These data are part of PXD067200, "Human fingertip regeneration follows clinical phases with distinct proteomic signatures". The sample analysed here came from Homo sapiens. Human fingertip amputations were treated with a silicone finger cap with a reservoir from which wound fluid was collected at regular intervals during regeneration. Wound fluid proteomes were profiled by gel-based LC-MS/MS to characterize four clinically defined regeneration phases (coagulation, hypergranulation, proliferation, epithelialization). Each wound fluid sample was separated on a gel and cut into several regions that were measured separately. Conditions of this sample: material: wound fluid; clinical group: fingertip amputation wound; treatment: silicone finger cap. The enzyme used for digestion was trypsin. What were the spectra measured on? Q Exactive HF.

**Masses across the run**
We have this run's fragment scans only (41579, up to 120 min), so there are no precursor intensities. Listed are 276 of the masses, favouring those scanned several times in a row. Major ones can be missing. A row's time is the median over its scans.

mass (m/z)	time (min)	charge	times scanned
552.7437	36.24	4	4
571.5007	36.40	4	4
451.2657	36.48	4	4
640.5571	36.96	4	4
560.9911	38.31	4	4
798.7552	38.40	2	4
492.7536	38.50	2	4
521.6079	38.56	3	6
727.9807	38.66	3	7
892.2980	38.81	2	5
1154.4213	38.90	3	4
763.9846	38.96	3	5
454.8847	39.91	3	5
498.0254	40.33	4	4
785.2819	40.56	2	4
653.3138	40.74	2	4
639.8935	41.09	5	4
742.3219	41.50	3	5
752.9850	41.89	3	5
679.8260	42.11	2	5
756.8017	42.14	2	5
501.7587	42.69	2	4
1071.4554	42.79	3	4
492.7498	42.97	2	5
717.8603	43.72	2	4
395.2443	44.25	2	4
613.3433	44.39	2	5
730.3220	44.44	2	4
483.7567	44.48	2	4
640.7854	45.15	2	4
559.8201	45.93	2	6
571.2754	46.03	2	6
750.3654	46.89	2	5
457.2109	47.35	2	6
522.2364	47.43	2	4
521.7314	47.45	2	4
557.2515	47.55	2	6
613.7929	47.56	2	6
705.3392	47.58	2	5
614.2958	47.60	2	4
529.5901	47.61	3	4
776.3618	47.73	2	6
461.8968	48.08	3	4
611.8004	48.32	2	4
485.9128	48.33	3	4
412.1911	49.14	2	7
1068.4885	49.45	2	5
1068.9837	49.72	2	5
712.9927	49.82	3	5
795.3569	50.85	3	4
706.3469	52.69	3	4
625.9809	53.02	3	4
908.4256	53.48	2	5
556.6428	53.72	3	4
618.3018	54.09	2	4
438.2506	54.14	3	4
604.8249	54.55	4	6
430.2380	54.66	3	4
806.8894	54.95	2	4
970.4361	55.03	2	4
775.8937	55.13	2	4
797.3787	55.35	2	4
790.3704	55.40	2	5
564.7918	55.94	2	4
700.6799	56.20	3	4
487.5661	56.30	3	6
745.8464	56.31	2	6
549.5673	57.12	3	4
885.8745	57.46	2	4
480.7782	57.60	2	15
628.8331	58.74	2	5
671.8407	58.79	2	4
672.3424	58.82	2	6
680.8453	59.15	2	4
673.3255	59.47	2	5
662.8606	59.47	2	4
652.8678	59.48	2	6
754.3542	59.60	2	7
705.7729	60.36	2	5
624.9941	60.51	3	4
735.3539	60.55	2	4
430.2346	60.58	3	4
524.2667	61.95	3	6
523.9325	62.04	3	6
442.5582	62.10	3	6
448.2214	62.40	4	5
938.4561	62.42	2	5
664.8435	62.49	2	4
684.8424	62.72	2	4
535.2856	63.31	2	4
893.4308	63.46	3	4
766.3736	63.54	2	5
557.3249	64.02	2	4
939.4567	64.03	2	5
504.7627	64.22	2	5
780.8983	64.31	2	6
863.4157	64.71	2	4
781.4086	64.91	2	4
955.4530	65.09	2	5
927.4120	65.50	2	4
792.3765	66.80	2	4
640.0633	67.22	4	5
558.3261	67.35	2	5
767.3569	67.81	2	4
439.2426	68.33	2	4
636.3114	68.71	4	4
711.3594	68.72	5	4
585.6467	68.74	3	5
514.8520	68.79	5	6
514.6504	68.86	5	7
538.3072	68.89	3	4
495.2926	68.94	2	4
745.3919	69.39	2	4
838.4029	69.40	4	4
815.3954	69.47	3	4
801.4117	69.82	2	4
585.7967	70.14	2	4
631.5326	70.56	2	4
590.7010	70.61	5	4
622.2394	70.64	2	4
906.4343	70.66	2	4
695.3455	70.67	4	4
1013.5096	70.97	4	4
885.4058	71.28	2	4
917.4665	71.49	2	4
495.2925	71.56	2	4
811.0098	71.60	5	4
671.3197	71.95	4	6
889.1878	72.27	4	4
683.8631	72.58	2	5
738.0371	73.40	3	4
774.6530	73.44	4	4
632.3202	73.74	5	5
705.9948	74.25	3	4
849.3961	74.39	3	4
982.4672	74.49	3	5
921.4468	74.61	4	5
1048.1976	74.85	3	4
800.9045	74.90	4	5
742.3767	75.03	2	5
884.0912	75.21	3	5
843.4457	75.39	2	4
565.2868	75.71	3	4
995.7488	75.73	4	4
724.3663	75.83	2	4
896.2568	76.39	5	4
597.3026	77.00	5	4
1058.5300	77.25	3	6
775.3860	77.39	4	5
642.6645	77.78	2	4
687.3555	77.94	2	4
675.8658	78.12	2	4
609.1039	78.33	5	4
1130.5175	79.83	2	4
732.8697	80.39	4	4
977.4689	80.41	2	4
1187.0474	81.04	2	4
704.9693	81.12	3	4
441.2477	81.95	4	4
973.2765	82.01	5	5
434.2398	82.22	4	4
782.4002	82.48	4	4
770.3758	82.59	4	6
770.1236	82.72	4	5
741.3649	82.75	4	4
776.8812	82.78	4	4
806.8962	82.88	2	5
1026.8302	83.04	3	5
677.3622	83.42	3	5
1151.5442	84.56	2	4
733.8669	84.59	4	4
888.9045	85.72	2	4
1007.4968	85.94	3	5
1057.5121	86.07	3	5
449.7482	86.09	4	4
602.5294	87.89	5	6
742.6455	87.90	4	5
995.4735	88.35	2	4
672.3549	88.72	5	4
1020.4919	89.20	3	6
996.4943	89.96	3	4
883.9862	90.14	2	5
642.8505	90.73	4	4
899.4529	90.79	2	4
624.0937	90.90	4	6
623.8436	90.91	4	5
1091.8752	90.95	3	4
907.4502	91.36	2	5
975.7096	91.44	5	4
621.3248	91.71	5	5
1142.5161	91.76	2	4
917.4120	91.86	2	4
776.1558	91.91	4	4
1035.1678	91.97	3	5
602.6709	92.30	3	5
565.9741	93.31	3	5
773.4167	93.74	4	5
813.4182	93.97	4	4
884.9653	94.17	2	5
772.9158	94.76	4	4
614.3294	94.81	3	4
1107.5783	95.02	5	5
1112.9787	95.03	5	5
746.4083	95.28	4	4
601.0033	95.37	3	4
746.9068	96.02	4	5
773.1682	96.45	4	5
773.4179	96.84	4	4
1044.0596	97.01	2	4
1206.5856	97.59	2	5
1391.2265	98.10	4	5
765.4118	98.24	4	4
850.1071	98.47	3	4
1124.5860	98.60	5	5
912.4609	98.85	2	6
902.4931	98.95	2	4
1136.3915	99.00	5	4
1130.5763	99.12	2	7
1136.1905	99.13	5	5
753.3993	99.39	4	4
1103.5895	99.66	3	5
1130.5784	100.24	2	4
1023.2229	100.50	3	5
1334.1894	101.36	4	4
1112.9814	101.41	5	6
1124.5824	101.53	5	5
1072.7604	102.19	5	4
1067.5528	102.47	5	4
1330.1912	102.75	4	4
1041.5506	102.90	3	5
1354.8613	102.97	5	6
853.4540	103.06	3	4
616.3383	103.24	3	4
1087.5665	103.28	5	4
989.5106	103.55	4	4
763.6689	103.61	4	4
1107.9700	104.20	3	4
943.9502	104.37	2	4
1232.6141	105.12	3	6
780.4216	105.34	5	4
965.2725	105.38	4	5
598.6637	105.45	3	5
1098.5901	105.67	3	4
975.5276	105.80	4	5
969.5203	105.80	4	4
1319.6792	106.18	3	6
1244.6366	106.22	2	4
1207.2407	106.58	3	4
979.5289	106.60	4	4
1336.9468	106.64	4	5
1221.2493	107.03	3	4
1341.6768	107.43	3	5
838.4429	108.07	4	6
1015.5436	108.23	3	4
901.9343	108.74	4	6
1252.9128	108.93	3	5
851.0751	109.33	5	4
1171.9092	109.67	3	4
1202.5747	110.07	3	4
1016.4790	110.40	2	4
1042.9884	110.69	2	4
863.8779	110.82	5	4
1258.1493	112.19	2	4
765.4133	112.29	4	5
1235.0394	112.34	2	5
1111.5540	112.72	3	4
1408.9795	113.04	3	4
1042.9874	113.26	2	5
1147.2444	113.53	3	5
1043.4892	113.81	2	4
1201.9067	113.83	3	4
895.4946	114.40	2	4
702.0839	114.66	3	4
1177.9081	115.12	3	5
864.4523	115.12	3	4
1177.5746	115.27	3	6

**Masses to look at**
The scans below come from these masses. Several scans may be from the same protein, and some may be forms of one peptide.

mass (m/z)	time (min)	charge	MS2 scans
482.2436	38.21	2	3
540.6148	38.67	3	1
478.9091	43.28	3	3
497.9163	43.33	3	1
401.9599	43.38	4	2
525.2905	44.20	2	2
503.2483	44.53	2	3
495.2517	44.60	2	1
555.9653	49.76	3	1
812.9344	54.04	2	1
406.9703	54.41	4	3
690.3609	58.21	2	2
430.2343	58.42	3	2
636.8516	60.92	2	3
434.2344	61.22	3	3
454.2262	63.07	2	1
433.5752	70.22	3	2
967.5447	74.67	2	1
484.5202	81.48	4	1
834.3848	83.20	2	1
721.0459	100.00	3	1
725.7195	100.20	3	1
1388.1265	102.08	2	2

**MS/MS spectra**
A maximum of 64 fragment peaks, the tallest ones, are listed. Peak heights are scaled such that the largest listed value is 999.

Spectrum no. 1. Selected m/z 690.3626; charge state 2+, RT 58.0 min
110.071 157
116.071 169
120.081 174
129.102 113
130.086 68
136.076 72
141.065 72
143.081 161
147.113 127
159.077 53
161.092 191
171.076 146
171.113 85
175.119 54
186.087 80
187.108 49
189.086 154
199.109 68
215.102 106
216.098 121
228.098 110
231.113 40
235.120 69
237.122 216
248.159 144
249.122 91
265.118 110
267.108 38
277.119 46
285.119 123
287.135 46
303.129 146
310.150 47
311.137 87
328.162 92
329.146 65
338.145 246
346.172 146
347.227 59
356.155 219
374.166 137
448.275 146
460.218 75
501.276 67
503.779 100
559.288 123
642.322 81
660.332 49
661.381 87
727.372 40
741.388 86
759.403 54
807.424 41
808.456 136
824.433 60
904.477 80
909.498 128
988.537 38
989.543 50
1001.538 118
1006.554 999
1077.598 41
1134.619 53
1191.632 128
Annotation:
  147.113 y1
  248.159 y2
  347.227 y3
  448.275 y4
  661.381 y6
  808.456 y7
  909.498 y8
  1006.554 y9
  503.779 y9^2
  1077.598 y10
  1134.619 y11
  1191.632 y12
  189.086 b2
  303.129 b4
  374.166 b5
  129.102 y1-18
  130.086 y1-17
  988.537 y9-18
  171.076 b2-18
  228.098 b3-18
  285.119 b4-18
  356.155 b5-18
  161.092 a2
  346.172 a5
  141.065 int. TG-18
  159.077 int. TG
  171.113 int. PT-28
  186.087 int. GGA
  199.109 int. PT
  216.098 int. TGG
  231.113 int. TF-18
  249.122 int. TF
  287.135 int. TGGA
  460.218 int. PTFN
  559.288 int. PTFNV
  660.332 int. PTFNVT
  120.081 F immonium
Top hit: STGGAPTFNVTVTK (99%)

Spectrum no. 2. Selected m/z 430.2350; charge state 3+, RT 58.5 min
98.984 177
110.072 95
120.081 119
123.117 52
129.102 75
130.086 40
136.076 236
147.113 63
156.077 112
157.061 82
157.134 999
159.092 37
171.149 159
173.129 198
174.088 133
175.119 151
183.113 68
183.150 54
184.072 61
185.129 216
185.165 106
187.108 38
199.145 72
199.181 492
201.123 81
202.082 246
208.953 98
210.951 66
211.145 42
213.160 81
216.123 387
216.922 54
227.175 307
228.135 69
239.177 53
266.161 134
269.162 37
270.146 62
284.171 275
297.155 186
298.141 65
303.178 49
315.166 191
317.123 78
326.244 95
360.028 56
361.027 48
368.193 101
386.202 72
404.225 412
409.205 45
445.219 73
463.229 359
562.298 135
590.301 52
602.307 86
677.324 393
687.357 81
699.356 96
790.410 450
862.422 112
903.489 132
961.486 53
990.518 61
Annotation: none made
Top hit: no reliable match

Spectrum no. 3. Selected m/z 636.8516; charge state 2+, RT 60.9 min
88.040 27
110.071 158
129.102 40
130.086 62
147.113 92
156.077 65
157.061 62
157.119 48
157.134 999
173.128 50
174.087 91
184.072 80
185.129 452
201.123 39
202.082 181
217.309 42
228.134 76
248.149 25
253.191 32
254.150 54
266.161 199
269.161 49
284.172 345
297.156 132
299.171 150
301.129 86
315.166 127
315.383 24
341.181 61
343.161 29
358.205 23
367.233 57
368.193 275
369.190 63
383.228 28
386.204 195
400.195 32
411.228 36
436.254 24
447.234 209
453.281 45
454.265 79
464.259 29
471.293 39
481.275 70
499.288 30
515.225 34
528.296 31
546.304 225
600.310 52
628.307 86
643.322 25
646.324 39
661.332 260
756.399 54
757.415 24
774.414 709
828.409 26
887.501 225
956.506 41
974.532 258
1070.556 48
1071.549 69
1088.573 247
Annotation:
  147.113 y1
  284.172 y2
  447.234 y3
  546.304 y4
  661.332 y5
  774.414 y6
  887.501 y7
  974.532 y8
  1088.573 y9
  185.129 b2
  299.171 b3
  386.204 b4
  499.288 b5
  129.102 y1-18
  130.086 y1-17
  266.161 y2-18
  528.296 y4-18
  643.322 y5-18
  756.399 y6-18
  1070.556 y9-18
  1071.549 y9-17
  368.193 b4-18
  481.275 b5-18
  157.134 a2
  471.293 a5
  173.128 int. SI-28
  174.087 int. NS-28
  184.072 int. NS-18
  201.123 int. SI
  202.082 int. NS
  228.134 int. LN
  297.156 int. LNS-18
  301.129 int. YH
  315.166 int. LNS
  400.195 int. VYH
  515.225 int. DVYH
  88.040 D immonium
  110.071 H immonium
Top hit: ALNSIIDVYHK (99%)

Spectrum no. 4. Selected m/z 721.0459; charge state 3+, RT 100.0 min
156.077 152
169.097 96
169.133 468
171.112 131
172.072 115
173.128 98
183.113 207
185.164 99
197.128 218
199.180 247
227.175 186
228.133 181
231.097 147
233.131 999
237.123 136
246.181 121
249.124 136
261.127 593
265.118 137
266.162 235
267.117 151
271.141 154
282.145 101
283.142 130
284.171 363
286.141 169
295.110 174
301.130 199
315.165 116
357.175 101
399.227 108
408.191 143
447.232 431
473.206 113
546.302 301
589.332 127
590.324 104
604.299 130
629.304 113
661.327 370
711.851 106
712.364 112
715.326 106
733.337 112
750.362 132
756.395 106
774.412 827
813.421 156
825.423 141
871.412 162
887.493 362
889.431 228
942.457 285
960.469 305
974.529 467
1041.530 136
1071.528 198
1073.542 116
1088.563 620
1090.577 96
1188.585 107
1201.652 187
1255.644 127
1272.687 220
Against scan 3, the neutral mass is about 888.43 Da heavier. The peaks in common include scan 3's y2, y3, y4, y5, y6, y7, y8 and y9. Shifted by that mass: that scan's b2 to 1073.542 (b9 here).
Annotation:
  284.171 y2
  447.232 y3
  546.302 y4
  661.327 y5
  774.412 y6
  887.493 y7
  974.529 y8
  1088.563 y9
  1201.652 y10
  1272.687 y11
  261.127 b2
  604.299 b5
  733.337 b6
  889.431 b7
  960.469 b8
  1073.542 b9
  266.162 y2-18
  756.395 y6-18
  197.128 b2-64
  473.206 b4-18
  715.326 b6-18
  871.412 b7-18
  942.457 b8-18
  629.304 b11-17^2
  233.131 a2
  199.180 int. II-28
  227.175 int. II
  228.133 int. K[Formyl]A
  231.097 int. TE
  286.141 int. EK[Formyl]
  301.130 int. YH
  315.165 int. LNS
  357.175 int. EK[Formyl]A
Top hit: M[Oxidation]LTELEK[Formyl]ALNSIIDVYHK (90%)

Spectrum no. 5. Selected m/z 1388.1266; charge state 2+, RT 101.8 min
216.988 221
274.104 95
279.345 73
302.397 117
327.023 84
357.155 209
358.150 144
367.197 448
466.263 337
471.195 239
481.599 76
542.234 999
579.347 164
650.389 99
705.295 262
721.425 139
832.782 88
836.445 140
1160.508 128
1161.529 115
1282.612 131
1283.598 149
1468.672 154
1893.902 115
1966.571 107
Annotation:
  367.197 y3
  466.263 y4
  579.347 y5
  650.389 y6
  721.425 y7
  836.445 y8
  1282.612 y12
  1468.672 y14
  357.155 b3
  471.195 b4
  542.234 b5
  705.295 b6
  274.104 int. DGT
  358.150 int. GWN
Top hit: [Acetyl]-AGWNAYIDNLM[Oxidation]ADGTC[Carbamidomethyl]QDAAIVGYK (99%)

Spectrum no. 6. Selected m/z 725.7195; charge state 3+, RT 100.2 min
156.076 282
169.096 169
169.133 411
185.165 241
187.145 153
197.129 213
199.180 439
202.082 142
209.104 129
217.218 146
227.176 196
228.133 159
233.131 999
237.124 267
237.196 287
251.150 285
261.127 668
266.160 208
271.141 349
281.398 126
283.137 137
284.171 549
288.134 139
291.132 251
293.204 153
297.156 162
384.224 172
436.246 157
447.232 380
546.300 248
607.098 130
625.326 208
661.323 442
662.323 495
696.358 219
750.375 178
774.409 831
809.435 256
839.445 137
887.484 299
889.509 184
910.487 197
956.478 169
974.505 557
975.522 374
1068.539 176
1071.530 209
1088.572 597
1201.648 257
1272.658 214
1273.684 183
Against scan 4, this peptide measures about 14.02 Da heavier. Recurring here: scan 4's y2, y3, y4, y5, y6, y7, y9 and y10.
Annotation:
  284.171 y2
  447.232 y3
  546.300 y4
  661.323 y5
  774.409 y6
  887.484 y7
  974.505 y8
  1088.572 y9
  1201.648 y10
  261.127 b2
  266.160 y2-18
  1071.530 y9-17
  839.445 b7-64
  910.487 b8-64
  956.478 b8-18
  233.131 a2
  199.180 int. II-28
  202.082 int. NS
  227.176 int. II
  228.133 int. LN
Top hit: M[Oxidation]LTELEK[Acetyl]ALNSIIDVYHK (60%); or [Acetyl]-M[Oxidation]LTELEKALNSIIDVYHK (40%)
These differ only in where the modification sits.

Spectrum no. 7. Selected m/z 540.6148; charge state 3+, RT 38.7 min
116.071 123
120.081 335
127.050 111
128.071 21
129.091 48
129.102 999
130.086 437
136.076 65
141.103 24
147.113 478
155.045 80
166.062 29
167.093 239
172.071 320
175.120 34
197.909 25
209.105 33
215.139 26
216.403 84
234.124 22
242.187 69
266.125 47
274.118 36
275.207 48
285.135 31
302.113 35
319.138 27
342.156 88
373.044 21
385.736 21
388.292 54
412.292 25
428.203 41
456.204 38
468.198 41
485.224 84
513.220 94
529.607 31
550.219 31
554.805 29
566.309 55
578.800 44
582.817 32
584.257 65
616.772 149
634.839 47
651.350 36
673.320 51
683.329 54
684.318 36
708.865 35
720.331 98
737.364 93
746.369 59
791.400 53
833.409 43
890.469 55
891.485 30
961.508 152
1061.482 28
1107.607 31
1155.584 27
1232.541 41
Annotation:
  147.113 y1
  275.207 y2
  388.292 y3
  1107.607 y9
  651.350 y10^2
  172.071 b2
  319.138 b3
  513.220 b4
  584.257 b5
  683.329 b6
  1232.541 b10
  616.772 b10^2
  673.320 b11^2
  737.364 b12^2
  129.102 y1-18
  130.086 y1-17
  155.045 b2-17
  302.113 b3-17
  485.224 a4
  242.187 int. LK
  266.125 int. H[Carbamidomethyl]A
  342.156 int. FH[Carbamidomethyl]
  120.081 F immonium
  136.076 Y immonium
Top hit: GNFH[Carbamidomethyl]AVYRDDLKK (75%)

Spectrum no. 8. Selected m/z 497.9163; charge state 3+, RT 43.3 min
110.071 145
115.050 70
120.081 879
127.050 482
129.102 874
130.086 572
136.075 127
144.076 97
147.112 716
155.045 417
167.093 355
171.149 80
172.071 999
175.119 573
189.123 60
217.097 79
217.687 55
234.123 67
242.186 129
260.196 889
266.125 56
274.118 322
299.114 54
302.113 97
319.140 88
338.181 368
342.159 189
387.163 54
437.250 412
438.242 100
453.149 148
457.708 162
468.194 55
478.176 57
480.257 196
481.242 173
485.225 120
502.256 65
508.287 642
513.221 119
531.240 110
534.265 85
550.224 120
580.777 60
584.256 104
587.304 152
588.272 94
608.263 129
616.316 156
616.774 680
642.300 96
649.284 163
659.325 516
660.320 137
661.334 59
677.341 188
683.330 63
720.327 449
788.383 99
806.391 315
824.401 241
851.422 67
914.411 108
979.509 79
Annotation:
  147.112 y1
  260.196 y2
  587.304 y9^2
  172.071 b2
  319.140 b3
  513.221 b4
  584.256 b5
  683.330 b6
  616.774 b10^2
  129.102 y1-18
  130.086 y1-17
  242.186 y2-18
  155.045 b2-17
  302.113 b3-17
  608.263 b10-17^2
  144.076 a2
  485.225 a4
  266.125 int. H[Carbamidomethyl]A
  387.163 int. RDD
  534.265 int. VYRD
  550.224 int. YRDD
  110.071 H immonium
  120.081 F immonium
  136.075 Y immonium
Top hit: GNFH[Carbamidomethyl]AVYRDDLK (90%)

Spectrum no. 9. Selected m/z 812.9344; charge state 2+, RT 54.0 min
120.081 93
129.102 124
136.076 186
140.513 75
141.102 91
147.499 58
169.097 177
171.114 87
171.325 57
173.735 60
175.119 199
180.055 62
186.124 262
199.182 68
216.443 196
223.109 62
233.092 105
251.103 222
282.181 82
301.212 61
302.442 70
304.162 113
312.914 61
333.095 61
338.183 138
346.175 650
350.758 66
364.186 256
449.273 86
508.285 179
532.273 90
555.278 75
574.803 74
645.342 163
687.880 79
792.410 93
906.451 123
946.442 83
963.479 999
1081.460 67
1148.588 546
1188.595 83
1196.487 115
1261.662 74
Annotation:
  175.119 y1
  338.183 y2
  508.285 y4
  645.342 y5
  792.410 y6
  906.451 y7
  963.479 y8
  1148.588 y9
  574.803 y9^2
  1261.662 y10
  687.880 y11^2
  251.103 b2
  364.186 b3
  1188.595 b10
  946.442 y8-17
  233.092 b2-18
  346.175 b3-18
  223.109 a2
  120.081 F immonium
  136.076 Y immonium
Top hit: YSLIK[Carbamidomethyl]GNFHAVYR (75%)

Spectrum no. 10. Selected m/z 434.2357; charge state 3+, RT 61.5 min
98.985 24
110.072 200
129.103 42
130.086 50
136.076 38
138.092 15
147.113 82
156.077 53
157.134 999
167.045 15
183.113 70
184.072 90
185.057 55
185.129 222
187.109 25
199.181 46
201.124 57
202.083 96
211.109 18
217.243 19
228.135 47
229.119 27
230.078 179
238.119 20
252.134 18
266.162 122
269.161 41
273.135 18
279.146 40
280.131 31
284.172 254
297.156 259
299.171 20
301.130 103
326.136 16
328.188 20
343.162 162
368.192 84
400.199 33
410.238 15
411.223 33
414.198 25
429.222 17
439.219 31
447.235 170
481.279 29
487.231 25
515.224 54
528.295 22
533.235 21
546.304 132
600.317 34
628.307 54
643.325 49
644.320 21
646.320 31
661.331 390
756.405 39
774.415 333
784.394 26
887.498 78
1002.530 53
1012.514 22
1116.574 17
Relative to scan 3, the neutral mass is about 28.00 Da heavier. Recurring here: that scan's b3, y1, y2, y3, y4, y5, y6 and y7. Moved by the same mass: that scan's b4 to 414.198, y8 to 1002.530, y9 to 1116.574.
Annotation:
  147.113 y1
  284.172 y2
  447.235 y3
  546.304 y4
  661.331 y5
  774.415 y6
  887.498 y7
  1002.530 y8
  1116.574 y9
  185.129 b2
  299.171 b3
  414.198 b4
  129.103 y1-18
  130.086 y1-17
  266.162 y2-18
  429.222 y3-18
  528.295 y4-18
  643.325 y5-18
  756.405 y6-18
  157.134 a2
  201.124 int. S[Formyl]I-28
  202.083 int. NS[Formyl]-28
  211.109 int. S[Formyl]I-18
  228.135 int. LN
  229.119 int. S[Formyl]I
  230.078 int. NS[Formyl]
  273.135 int. YH-28
  301.130 int. YH
  328.188 int. IDV
  343.162 int. LNS[Formyl]
  400.199 int. VYH
  515.224 int. DVYH
  110.072 H immonium
  136.076 Y immonium
Top hit: ALNS[Formyl]IIDVYHK (90%)

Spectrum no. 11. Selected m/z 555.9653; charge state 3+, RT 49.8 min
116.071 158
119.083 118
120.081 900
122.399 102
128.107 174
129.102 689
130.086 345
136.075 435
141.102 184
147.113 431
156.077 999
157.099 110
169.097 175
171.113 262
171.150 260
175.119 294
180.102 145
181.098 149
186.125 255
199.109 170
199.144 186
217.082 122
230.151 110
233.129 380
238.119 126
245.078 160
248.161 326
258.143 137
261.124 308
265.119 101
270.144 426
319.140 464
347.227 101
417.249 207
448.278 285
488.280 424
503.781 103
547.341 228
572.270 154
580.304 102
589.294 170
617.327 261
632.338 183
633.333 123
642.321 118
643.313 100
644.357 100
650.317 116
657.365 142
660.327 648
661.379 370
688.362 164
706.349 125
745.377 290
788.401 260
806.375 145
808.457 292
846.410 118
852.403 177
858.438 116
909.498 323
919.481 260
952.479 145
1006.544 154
Annotation:
  147.113 y1
  248.161 y2
  347.227 y3
  448.278 y4
  547.341 y5
  661.379 y6
  808.457 y7
  909.498 y8
  1006.544 y9
  503.781 y9^2
  589.294 b6
  660.327 b7
  858.438 b9
  129.102 y1-18
  130.086 y1-17
  230.151 y2-18
  116.071 y2-17^2
  644.357 y6-17
  270.144 b2-17
  572.270 b6-17
  642.321 b7-18
  643.313 b7-17
  632.338 a7
  120.081 F immonium
Top hit: TK[Carbamidomethyl]STGGAPTFNVTVTK (45%); or [Carbamidomethyl]-TKSTGGAPTFNVTVTK (25%)
These differ only in where the modification sits.

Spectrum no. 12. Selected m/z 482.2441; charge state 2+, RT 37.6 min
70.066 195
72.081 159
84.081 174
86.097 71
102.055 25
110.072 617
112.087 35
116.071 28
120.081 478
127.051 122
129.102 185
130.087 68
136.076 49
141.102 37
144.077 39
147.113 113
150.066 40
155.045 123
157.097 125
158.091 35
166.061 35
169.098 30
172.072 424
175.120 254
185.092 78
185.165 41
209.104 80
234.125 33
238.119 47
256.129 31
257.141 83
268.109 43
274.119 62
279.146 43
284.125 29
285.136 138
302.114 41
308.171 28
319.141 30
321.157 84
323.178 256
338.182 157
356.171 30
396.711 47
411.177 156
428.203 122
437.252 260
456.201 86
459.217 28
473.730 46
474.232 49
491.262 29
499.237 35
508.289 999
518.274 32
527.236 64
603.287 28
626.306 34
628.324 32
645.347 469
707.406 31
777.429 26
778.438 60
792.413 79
Compared with scan 8, this peptide measures about 528.25 Da lighter. The peaks in common include that scan's b2 and b3. Shifted by that mass, divided by the ion's charge: scan 8's y9^2 to 323.178 (y5^2 here).
Annotation:
  175.120 y1
  338.182 y2
  437.252 y3
  508.289 y4
  645.347 y5
  323.178 y5^2
  792.413 y6
  396.711 y6^2
  172.072 b2
  319.141 b3
  456.201 b4
  527.236 b5
  626.306 b6
  158.091 y1-17
  321.157 y2-17
  491.262 y4-17
  628.324 y5-17
  155.045 b2-17
  302.114 b3-17
  144.077 a2
  428.203 a4
  473.730 prec-17^2
  209.104 int. HA
  257.141 int. FH-28
  285.136 int. FH
  308.171 int. HAV
  356.171 int. FHA
  72.081 V immonium
  110.072 H immonium
  112.087 R-17 immonium
  120.081 F immonium
  136.076 Y immonium
  474.232 prec-17^2+i
Top hit: GNFHAVYR (99%)

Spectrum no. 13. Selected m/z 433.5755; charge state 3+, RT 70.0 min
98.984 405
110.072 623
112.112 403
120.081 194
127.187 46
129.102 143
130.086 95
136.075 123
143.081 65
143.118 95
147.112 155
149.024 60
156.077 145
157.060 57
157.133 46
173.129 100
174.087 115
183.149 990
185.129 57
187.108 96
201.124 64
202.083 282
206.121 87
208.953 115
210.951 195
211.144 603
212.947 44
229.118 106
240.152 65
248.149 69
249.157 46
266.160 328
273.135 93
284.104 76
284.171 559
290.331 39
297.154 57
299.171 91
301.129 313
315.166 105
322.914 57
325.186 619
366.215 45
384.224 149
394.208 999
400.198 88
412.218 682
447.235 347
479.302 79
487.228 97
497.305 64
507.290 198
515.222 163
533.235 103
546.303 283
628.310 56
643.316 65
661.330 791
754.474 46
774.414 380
Compared with scan 3, this peptide measures about 26.02 Da heavier. Recurring here: scan 3's y1, y2, y3, y4, y5 and y6. Shifted by that mass: scan 3's b2 to 211.144, b3 to 325.186, b4 to 412.218.
Annotation:
  147.112 y1
  284.171 y2
  447.235 y3
  546.303 y4
  661.330 y5
  774.414 y6
  211.144 b2
  325.186 b3
  412.218 b4
  129.102 y1-18
  130.086 y1-17
  266.160 y2-18
  643.316 y5-18
  394.208 b4-18
  507.290 b5-18
  183.149 a2
  384.224 a4
  173.129 int. SI-28
  174.087 int. NS-28
  201.124 int. SI
  202.083 int. NS
  229.118 int. ID
  273.135 int. YH-28
  297.154 int. LNS-18
  301.129 int. YH
  315.166 int. LNS
  400.198 int. VYH
  515.222 int. DVYH
  110.072 H immonium
  136.075 Y immonium
Top hit: [Delta:H(2)C(2)]-ALNSIIDVYHK (90%)

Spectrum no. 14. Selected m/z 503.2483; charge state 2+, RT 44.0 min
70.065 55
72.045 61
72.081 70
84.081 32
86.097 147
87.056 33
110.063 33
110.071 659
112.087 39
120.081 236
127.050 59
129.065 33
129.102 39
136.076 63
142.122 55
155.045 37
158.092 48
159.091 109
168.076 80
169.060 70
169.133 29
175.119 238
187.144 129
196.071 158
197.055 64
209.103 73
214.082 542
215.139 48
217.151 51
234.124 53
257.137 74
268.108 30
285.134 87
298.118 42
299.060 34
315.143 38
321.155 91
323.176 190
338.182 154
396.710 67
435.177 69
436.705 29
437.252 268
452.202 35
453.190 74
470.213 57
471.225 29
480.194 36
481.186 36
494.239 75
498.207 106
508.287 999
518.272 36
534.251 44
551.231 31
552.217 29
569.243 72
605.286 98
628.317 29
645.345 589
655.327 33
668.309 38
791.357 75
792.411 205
Compared with scan 12, this peptide measures about 42.01 Da heavier. Recurring here: that scan's y1, y2, y3, y4, y5, y5^2, y6 and y6^2. Moved by the same mass: scan 12's b2 to 214.082, b4 to 498.207, b5 to 569.243, b6 to 668.309.
Annotation:
  175.119 y1
  338.182 y2
  437.252 y3
  508.287 y4
  645.345 y5
  323.176 y5^2
  792.411 y6
  396.710 y6^2
  214.082 b2
  498.207 b4
  569.243 b5
  668.309 b6
  158.092 y1-17
  321.155 y2-17
  628.317 y5-17
  196.071 b2-18
  197.055 b2-17
  480.194 b4-18
  481.186 b4-17
  551.231 b5-18
  552.217 b5-17
  72.045 a1
  470.213 a4
  494.239 prec-18^2
  209.103 int. HA
  257.137 int. FH-28
  285.134 int. FH
  72.081 V immonium
  87.056 N immonium
  110.071 H immonium
  112.087 R-17 immonium
  120.081 F immonium
  136.076 Y immonium
Top hit: [Acetyl]-GNFHAVYR (85%)

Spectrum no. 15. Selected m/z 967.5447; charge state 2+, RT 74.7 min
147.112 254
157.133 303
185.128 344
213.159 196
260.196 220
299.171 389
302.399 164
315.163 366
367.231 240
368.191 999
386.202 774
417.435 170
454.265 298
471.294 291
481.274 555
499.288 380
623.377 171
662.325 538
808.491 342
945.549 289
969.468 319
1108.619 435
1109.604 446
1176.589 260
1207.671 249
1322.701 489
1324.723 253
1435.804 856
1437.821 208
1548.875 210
Against scan 3, the neutral mass is about 661.39 Da heavier. Shared peaks include scan 3's b2, b3, b4, b5 and y1. Shifted by that mass: that scan's y2 to 945.549 (y7 here), y3 to 1108.619 (y8 here), y4 to 1207.671 (y9 here), y5 to 1322.701 (y10 here), y6 to 1435.804 (y11 here).
Annotation:
  147.112 y1
  260.196 y2
  623.377 y5
  808.491 y6
  945.549 y7
  1108.619 y8
  1207.671 y9
  1322.701 y10
  1435.804 y11
  1548.875 y12
  185.128 b2
  299.171 b3
  386.202 b4
  499.288 b5
  368.191 b4-18
  481.274 b5-18
  157.133 a2
  471.294 a5
  315.163 int. LNS
Top hit: ALNSIIDVYHK[Carbamidomethyl]YSLIK (70%)

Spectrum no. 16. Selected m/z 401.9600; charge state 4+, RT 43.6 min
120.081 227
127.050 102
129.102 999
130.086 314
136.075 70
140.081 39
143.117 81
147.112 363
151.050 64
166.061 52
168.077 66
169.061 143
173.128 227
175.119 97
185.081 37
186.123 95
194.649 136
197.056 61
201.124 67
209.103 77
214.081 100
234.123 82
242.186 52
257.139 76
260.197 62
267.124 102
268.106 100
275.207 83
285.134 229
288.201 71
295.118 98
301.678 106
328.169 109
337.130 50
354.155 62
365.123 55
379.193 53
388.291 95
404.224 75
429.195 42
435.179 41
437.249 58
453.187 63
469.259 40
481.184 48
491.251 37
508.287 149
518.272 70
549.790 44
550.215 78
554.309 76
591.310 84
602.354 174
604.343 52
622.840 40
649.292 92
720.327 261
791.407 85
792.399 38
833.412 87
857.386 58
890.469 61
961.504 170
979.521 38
Annotation:
  147.112 y1
  275.207 y2
  388.291 y3
  194.649 y3^2
  469.259 y7^2
  554.309 y9^2
  622.840 y10^2
  214.081 b2
  129.102 y1-18
  130.086 y1-17
  197.056 b2-17
  481.184 b4-17
  120.081 F immonium
  136.075 Y immonium
Top hit: [Acetyl]-GNFHAVYRDDLKK (85%)

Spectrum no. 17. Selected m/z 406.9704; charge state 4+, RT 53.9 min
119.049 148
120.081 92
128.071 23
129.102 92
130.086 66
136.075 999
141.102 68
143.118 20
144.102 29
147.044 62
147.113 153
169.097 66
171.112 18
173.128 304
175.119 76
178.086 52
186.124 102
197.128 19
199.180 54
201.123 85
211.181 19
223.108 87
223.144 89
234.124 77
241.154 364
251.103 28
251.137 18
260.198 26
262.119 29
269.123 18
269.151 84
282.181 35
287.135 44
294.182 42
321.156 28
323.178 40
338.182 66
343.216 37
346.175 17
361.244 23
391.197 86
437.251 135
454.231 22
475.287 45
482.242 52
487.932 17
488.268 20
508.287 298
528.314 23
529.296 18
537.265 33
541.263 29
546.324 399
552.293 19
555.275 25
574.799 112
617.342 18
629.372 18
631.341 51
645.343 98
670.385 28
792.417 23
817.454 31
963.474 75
Compared with scan 12, this peptide measures about 661.38 Da heavier. Shared peaks include that scan's y1, y2, y3, y4, y5, y5^2 and y6.
Annotation:
  175.119 y1
  338.182 y2
  437.251 y3
  508.287 y4
  645.343 y5
  323.178 y5^2
  792.417 y6
  963.474 y8
  482.242 y8^2
  574.799 y9^2
  631.341 y10^2
  487.932 y12^3
  251.103 b2
  321.156 y2-17
  346.175 b3-18
  223.108 a2
  143.118 int. AV-28
  171.112 int. AV
  173.128 int. SL-28
  201.123 int. SL
  234.124 int. NF-28
  262.119 int. NF
  120.081 F immonium
  136.075 Y immonium
  488.268 y12^3+i
Top hit: YSLIK[Carbamidomethyl]GNFHAVYR (75%)

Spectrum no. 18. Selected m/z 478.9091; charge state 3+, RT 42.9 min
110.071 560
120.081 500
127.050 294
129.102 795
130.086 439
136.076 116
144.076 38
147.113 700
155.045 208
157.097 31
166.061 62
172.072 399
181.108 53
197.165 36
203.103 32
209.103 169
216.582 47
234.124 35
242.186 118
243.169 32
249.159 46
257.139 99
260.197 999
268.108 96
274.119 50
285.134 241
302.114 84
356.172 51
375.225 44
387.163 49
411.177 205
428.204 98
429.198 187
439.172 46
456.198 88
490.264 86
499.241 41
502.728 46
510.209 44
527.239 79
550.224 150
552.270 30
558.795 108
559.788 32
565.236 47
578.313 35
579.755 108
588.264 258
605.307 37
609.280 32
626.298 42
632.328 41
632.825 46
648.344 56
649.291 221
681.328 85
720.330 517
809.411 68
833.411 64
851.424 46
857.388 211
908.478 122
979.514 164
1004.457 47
Relative to scan 8, this peptide measures about 57.02 Da lighter. The peaks in common include scan 8's b2, y1 and y2. Shifted by that mass, divided by the ion's charge: that scan's b4 to 456.198, b5 to 527.239, b6 to 626.298, b10^2 to 588.264, y9^2 to 558.795.
Annotation:
  147.113 y1
  260.197 y2
  375.225 y3
  809.411 y6
  908.478 y7
  979.514 y8
  490.264 y8^2
  558.795 y9^2
  632.328 y10^2
  172.072 b2
  456.198 b4
  527.239 b5
  626.298 b6
  588.264 b10^2
  129.102 y1-18
  130.086 y1-17
  242.186 y2-18
  243.169 y2-17
  155.045 b2-17
  302.114 b3-17
  439.172 b4-17
  510.209 b5-17
  609.280 b6-17
  579.755 b10-17^2
  144.076 a2
  428.204 a4
  499.241 a5
  181.108 int. HA-28
  209.103 int. HA
  257.139 int. FH-28
  285.134 int. FH
  356.172 int. FHA
  387.163 int. RDD
  550.224 int. YRDD
  110.071 H immonium
  120.081 F immonium
  136.076 Y immonium
  632.825 y10^2+i
Top hit: GNFHAVYRDDLK (99%)

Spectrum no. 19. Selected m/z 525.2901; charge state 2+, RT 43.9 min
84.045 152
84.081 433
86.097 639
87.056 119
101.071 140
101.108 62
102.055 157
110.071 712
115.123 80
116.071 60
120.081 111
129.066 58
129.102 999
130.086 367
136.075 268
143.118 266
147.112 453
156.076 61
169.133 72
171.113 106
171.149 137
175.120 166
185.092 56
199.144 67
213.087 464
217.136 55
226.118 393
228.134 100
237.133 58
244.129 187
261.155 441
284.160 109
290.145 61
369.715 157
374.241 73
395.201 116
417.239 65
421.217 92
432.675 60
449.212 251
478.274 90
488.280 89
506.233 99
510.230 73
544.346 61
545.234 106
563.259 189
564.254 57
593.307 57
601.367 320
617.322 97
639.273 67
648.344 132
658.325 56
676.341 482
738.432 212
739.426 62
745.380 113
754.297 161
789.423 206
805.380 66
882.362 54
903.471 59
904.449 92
Annotation:
  147.112 y1
  261.155 y2
  374.241 y3
  544.346 y5
  601.367 y6
  738.432 y7
  369.715 y7^2
  213.087 b2
  449.212 b4
  506.233 b5
  563.259 b6
  676.341 b7
  789.423 b8
  903.471 b9
  129.102 y1-18
  130.086 y1-17
  244.129 y2-17
  658.325 b7-18
  185.092 a2
  284.160 a3
  421.217 a4
  648.344 a7
  143.118 int. GL-28
  171.113 int. GL
  228.134 int. IN
  237.133 int. VH
  84.045 E-18 immonium
  84.081 K-17 immonium
  86.097 L/I immonium
  87.056 N immonium
  101.108 K immonium
  102.055 E immonium
  110.071 H immonium
Top hit: [Delta:H(2)C(2)]-EGVHGGLINK (85%)

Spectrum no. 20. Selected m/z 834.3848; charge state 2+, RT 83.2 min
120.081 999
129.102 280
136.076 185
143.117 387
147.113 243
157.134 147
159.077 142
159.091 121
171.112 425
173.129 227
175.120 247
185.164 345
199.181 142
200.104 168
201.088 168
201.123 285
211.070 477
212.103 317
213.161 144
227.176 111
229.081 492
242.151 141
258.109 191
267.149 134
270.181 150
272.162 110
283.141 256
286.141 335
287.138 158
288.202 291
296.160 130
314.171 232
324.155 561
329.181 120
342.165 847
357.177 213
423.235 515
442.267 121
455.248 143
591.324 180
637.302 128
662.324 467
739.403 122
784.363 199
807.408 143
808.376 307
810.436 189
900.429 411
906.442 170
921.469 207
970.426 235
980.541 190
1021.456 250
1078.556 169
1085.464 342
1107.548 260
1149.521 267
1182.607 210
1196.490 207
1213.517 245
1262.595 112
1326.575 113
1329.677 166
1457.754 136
Annotation:
  175.120 y1
  288.202 y2
  637.302 y5
  784.363 y6
  970.426 y8
  1085.464 y9
  1213.517 y10
  229.081 b2
  342.165 b3
  455.248 b4
  1021.456 y9-64
  1149.521 y10-64
  1196.490 y10-17
  1262.595 y11-64
  211.070 b2-18
  324.155 b3-18
  201.088 a2
  314.171 a3
  357.177 int. LQD
  442.267 int. SLLQ
  120.081 F immonium
Top hit: [Delta:H(2)C(2)]-DSLLQDGEFSM[Oxidation]DLR (90%)

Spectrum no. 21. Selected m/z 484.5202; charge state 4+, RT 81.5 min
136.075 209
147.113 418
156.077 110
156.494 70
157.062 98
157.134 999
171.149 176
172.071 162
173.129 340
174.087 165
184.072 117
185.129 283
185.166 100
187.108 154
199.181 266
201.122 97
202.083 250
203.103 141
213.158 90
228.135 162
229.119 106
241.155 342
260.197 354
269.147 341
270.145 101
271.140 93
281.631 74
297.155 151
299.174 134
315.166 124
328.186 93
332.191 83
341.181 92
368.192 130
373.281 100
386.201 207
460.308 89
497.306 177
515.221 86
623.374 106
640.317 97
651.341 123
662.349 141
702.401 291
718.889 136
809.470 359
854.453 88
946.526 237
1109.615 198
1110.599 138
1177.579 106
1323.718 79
Compared with scan 3, the neutral mass is about 662.36 Da heavier. Shared peaks include scan 3's b2, b3, b4 and y1. Moved by the same mass: that scan's y2 to 946.526 (y7 here), y3 to 1109.615 (y8 here), y5 to 1323.718 (y10 here).
Annotation:
  147.113 y1
  260.197 y2
  373.281 y3
  460.308 y4
  623.374 y5
  809.470 y6
  946.526 y7
  1109.615 y8
  1323.718 y10
  662.349 y10^2
  718.889 y11^2
  185.129 b2
  299.174 b3
  386.201 b4
  368.192 b4-18
  157.134 a2
  173.129 int. SI-28
  174.087 int. NS-28
  184.072 int. NS-18
  201.122 int. SI
  202.083 int. NS
  228.135 int. LN
  229.119 int. ID
  297.155 int. LNS-18
  315.166 int. LNS
  328.186 int. IDV
  515.221 int. DVYH
  136.075 Y immonium
Top hit: ALNSIIDVYHK[Carboxymethyl]YSLIK (75%)

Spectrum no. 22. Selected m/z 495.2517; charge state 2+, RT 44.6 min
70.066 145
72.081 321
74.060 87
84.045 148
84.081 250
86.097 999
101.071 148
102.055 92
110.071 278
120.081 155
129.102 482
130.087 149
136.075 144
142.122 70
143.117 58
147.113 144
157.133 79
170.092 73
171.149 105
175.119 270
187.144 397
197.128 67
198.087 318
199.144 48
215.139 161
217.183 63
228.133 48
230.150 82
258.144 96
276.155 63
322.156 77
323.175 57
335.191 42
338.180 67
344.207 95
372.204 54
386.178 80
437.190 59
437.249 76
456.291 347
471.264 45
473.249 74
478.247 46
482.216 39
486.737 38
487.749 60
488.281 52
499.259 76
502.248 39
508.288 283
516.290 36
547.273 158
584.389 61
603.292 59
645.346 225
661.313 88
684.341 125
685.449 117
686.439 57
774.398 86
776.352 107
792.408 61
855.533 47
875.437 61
Relative to scan 12, this peptide measures about 26.02 Da heavier. Shared peaks include scan 12's y1, y2, y3, y4, y5, y5^2 and y6. Shifted by that mass: scan 12's b2 to 198.087, b4 to 482.216.
Annotation:
  175.119 y1
  338.180 y2
  437.249 y3
  508.288 y4
  645.346 y5
  323.175 y5^2
  792.408 y6
  84.045 b1
  198.087 b2
  482.216 b4
  170.092 a2
  486.737 prec-17^2
  72.081 V immonium
  110.071 H immonium
  120.081 F immonium
  136.075 Y immonium
Top hit: [Delta:H(2)C(2)]-GNFHAVYR (85%)

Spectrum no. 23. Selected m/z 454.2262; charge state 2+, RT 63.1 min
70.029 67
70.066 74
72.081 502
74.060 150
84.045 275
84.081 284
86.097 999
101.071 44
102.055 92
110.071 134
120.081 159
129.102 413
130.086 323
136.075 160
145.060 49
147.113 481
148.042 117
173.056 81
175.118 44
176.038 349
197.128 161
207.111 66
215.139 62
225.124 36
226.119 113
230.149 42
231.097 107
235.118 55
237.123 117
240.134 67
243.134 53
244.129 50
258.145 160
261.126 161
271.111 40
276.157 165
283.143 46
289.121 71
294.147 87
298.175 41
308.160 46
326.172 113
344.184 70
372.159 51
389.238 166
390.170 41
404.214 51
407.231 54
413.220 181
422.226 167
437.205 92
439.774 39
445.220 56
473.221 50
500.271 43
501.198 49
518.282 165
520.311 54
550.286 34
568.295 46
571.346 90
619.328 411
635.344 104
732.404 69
Annotation:
  147.113 y1
  276.157 y2
  389.238 y3
  518.282 y4
  619.328 y5
  176.038 b1
  289.121 b2
  390.170 b3
  129.102 y1-18
  130.086 y1-17
  258.145 y2-18
  500.271 y4-18
  225.124 b2-64
  271.111 b2-18
  326.172 b3-64
  372.159 b3-18
  501.198 b4-18
  568.295 b5-64
  148.042 a1
  261.126 a2
  422.226 prec-64^2
  445.220 prec-18^2
  197.128 int. LT-18
  215.139 int. LT
  231.097 int. TE
  243.134 int. EL
  344.184 int. LTE
  473.221 int. TELE
  74.060 T immonium
  84.045 E-18 immonium
  84.081 K-17 immonium
  86.097 L/I immonium
  102.055 E immonium
Top hit: [Formyl]-M[Oxidation]LTELEK (90%)

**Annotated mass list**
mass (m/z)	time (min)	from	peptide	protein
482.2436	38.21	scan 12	GNFHAVYR	S100A8
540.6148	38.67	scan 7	GNFH[Carbamidomethyl]AVYRDDLKK (uncertain)	S100A8, if the peptide is right
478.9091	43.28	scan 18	GNFHAVYRDDLK	S100A8
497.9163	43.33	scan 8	GNFH[Carbamidomethyl]AVYRDDLK	S100A8
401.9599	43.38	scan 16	[Acetyl]-GNFHAVYRDDLKK	S100A8
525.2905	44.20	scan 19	[Delta:H(2)C(2)]-EGVHGGLINK	PFN1
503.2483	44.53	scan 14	[Acetyl]-GNFHAVYR	S100A8
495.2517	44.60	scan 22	[Delta:H(2)C(2)]-GNFHAVYR	S100A8
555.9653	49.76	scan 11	TK[Carbamidomethyl]STGGAPTFNVTVTK (only a guess)	PFN1, if the peptide is right
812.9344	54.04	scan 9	YSLIK[Carbamidomethyl]GNFHAVYR (uncertain)	S100A8, if the peptide is right
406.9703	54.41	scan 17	YSLIK[Carbamidomethyl]GNFHAVYR (uncertain)	S100A8, if the peptide is right
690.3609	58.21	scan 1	STGGAPTFNVTVTK	PFN1
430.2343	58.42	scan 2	unknown	-
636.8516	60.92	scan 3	ALNSIIDVYHK	S100A8
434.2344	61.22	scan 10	ALNS[Formyl]IIDVYHK	S100A8
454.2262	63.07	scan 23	[Formyl]-M[Oxidation]LTELEK	S100A8
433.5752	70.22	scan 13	[Delta:H(2)C(2)]-ALNSIIDVYHK	S100A8
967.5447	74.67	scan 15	ALNSIIDVYHK[Carbamidomethyl]YSLIK (uncertain)	S100A8, if the peptide is right
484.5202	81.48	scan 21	ALNSIIDVYHK[Carboxymethyl]YSLIK (uncertain)	S100A8, if the peptide is right
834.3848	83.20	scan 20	[Delta:H(2)C(2)]-DSLLQDGEFSM[Oxidation]DLR	PFN1
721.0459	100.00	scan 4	M[Oxidation]LTELEK[Formyl]ALNSIIDVYHK	S100A8
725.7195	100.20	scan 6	M[Oxidation]LTELEK[Acetyl]ALNSIIDVYHK (site uncertain)	S100A8
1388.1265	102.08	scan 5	[Acetyl]-AGWNAYIDNLM[Oxidation]ADGTC[Carbamidomethyl]QDAAIVGYK	PFN1

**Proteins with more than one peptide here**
- Scans 1, 5, 19 and 20: 4 peptides of Profilin-1 (PFN1, P07737). These scans cover residues 2-26, 76-89, 92-105 and 117-126 of its 140 residues. Scan 11 may belong here too.
- Scans 3, 4, 6, 8, 10, 12, 13, 14, 16, 18, 22 and 23: 6 peptides of Protein S100-A8 (S100A8, P05109). These scans cover residues 1-18 and 24-36 of its 93 residues. Scans 7, 9, 15, 17 and 21 may belong here too.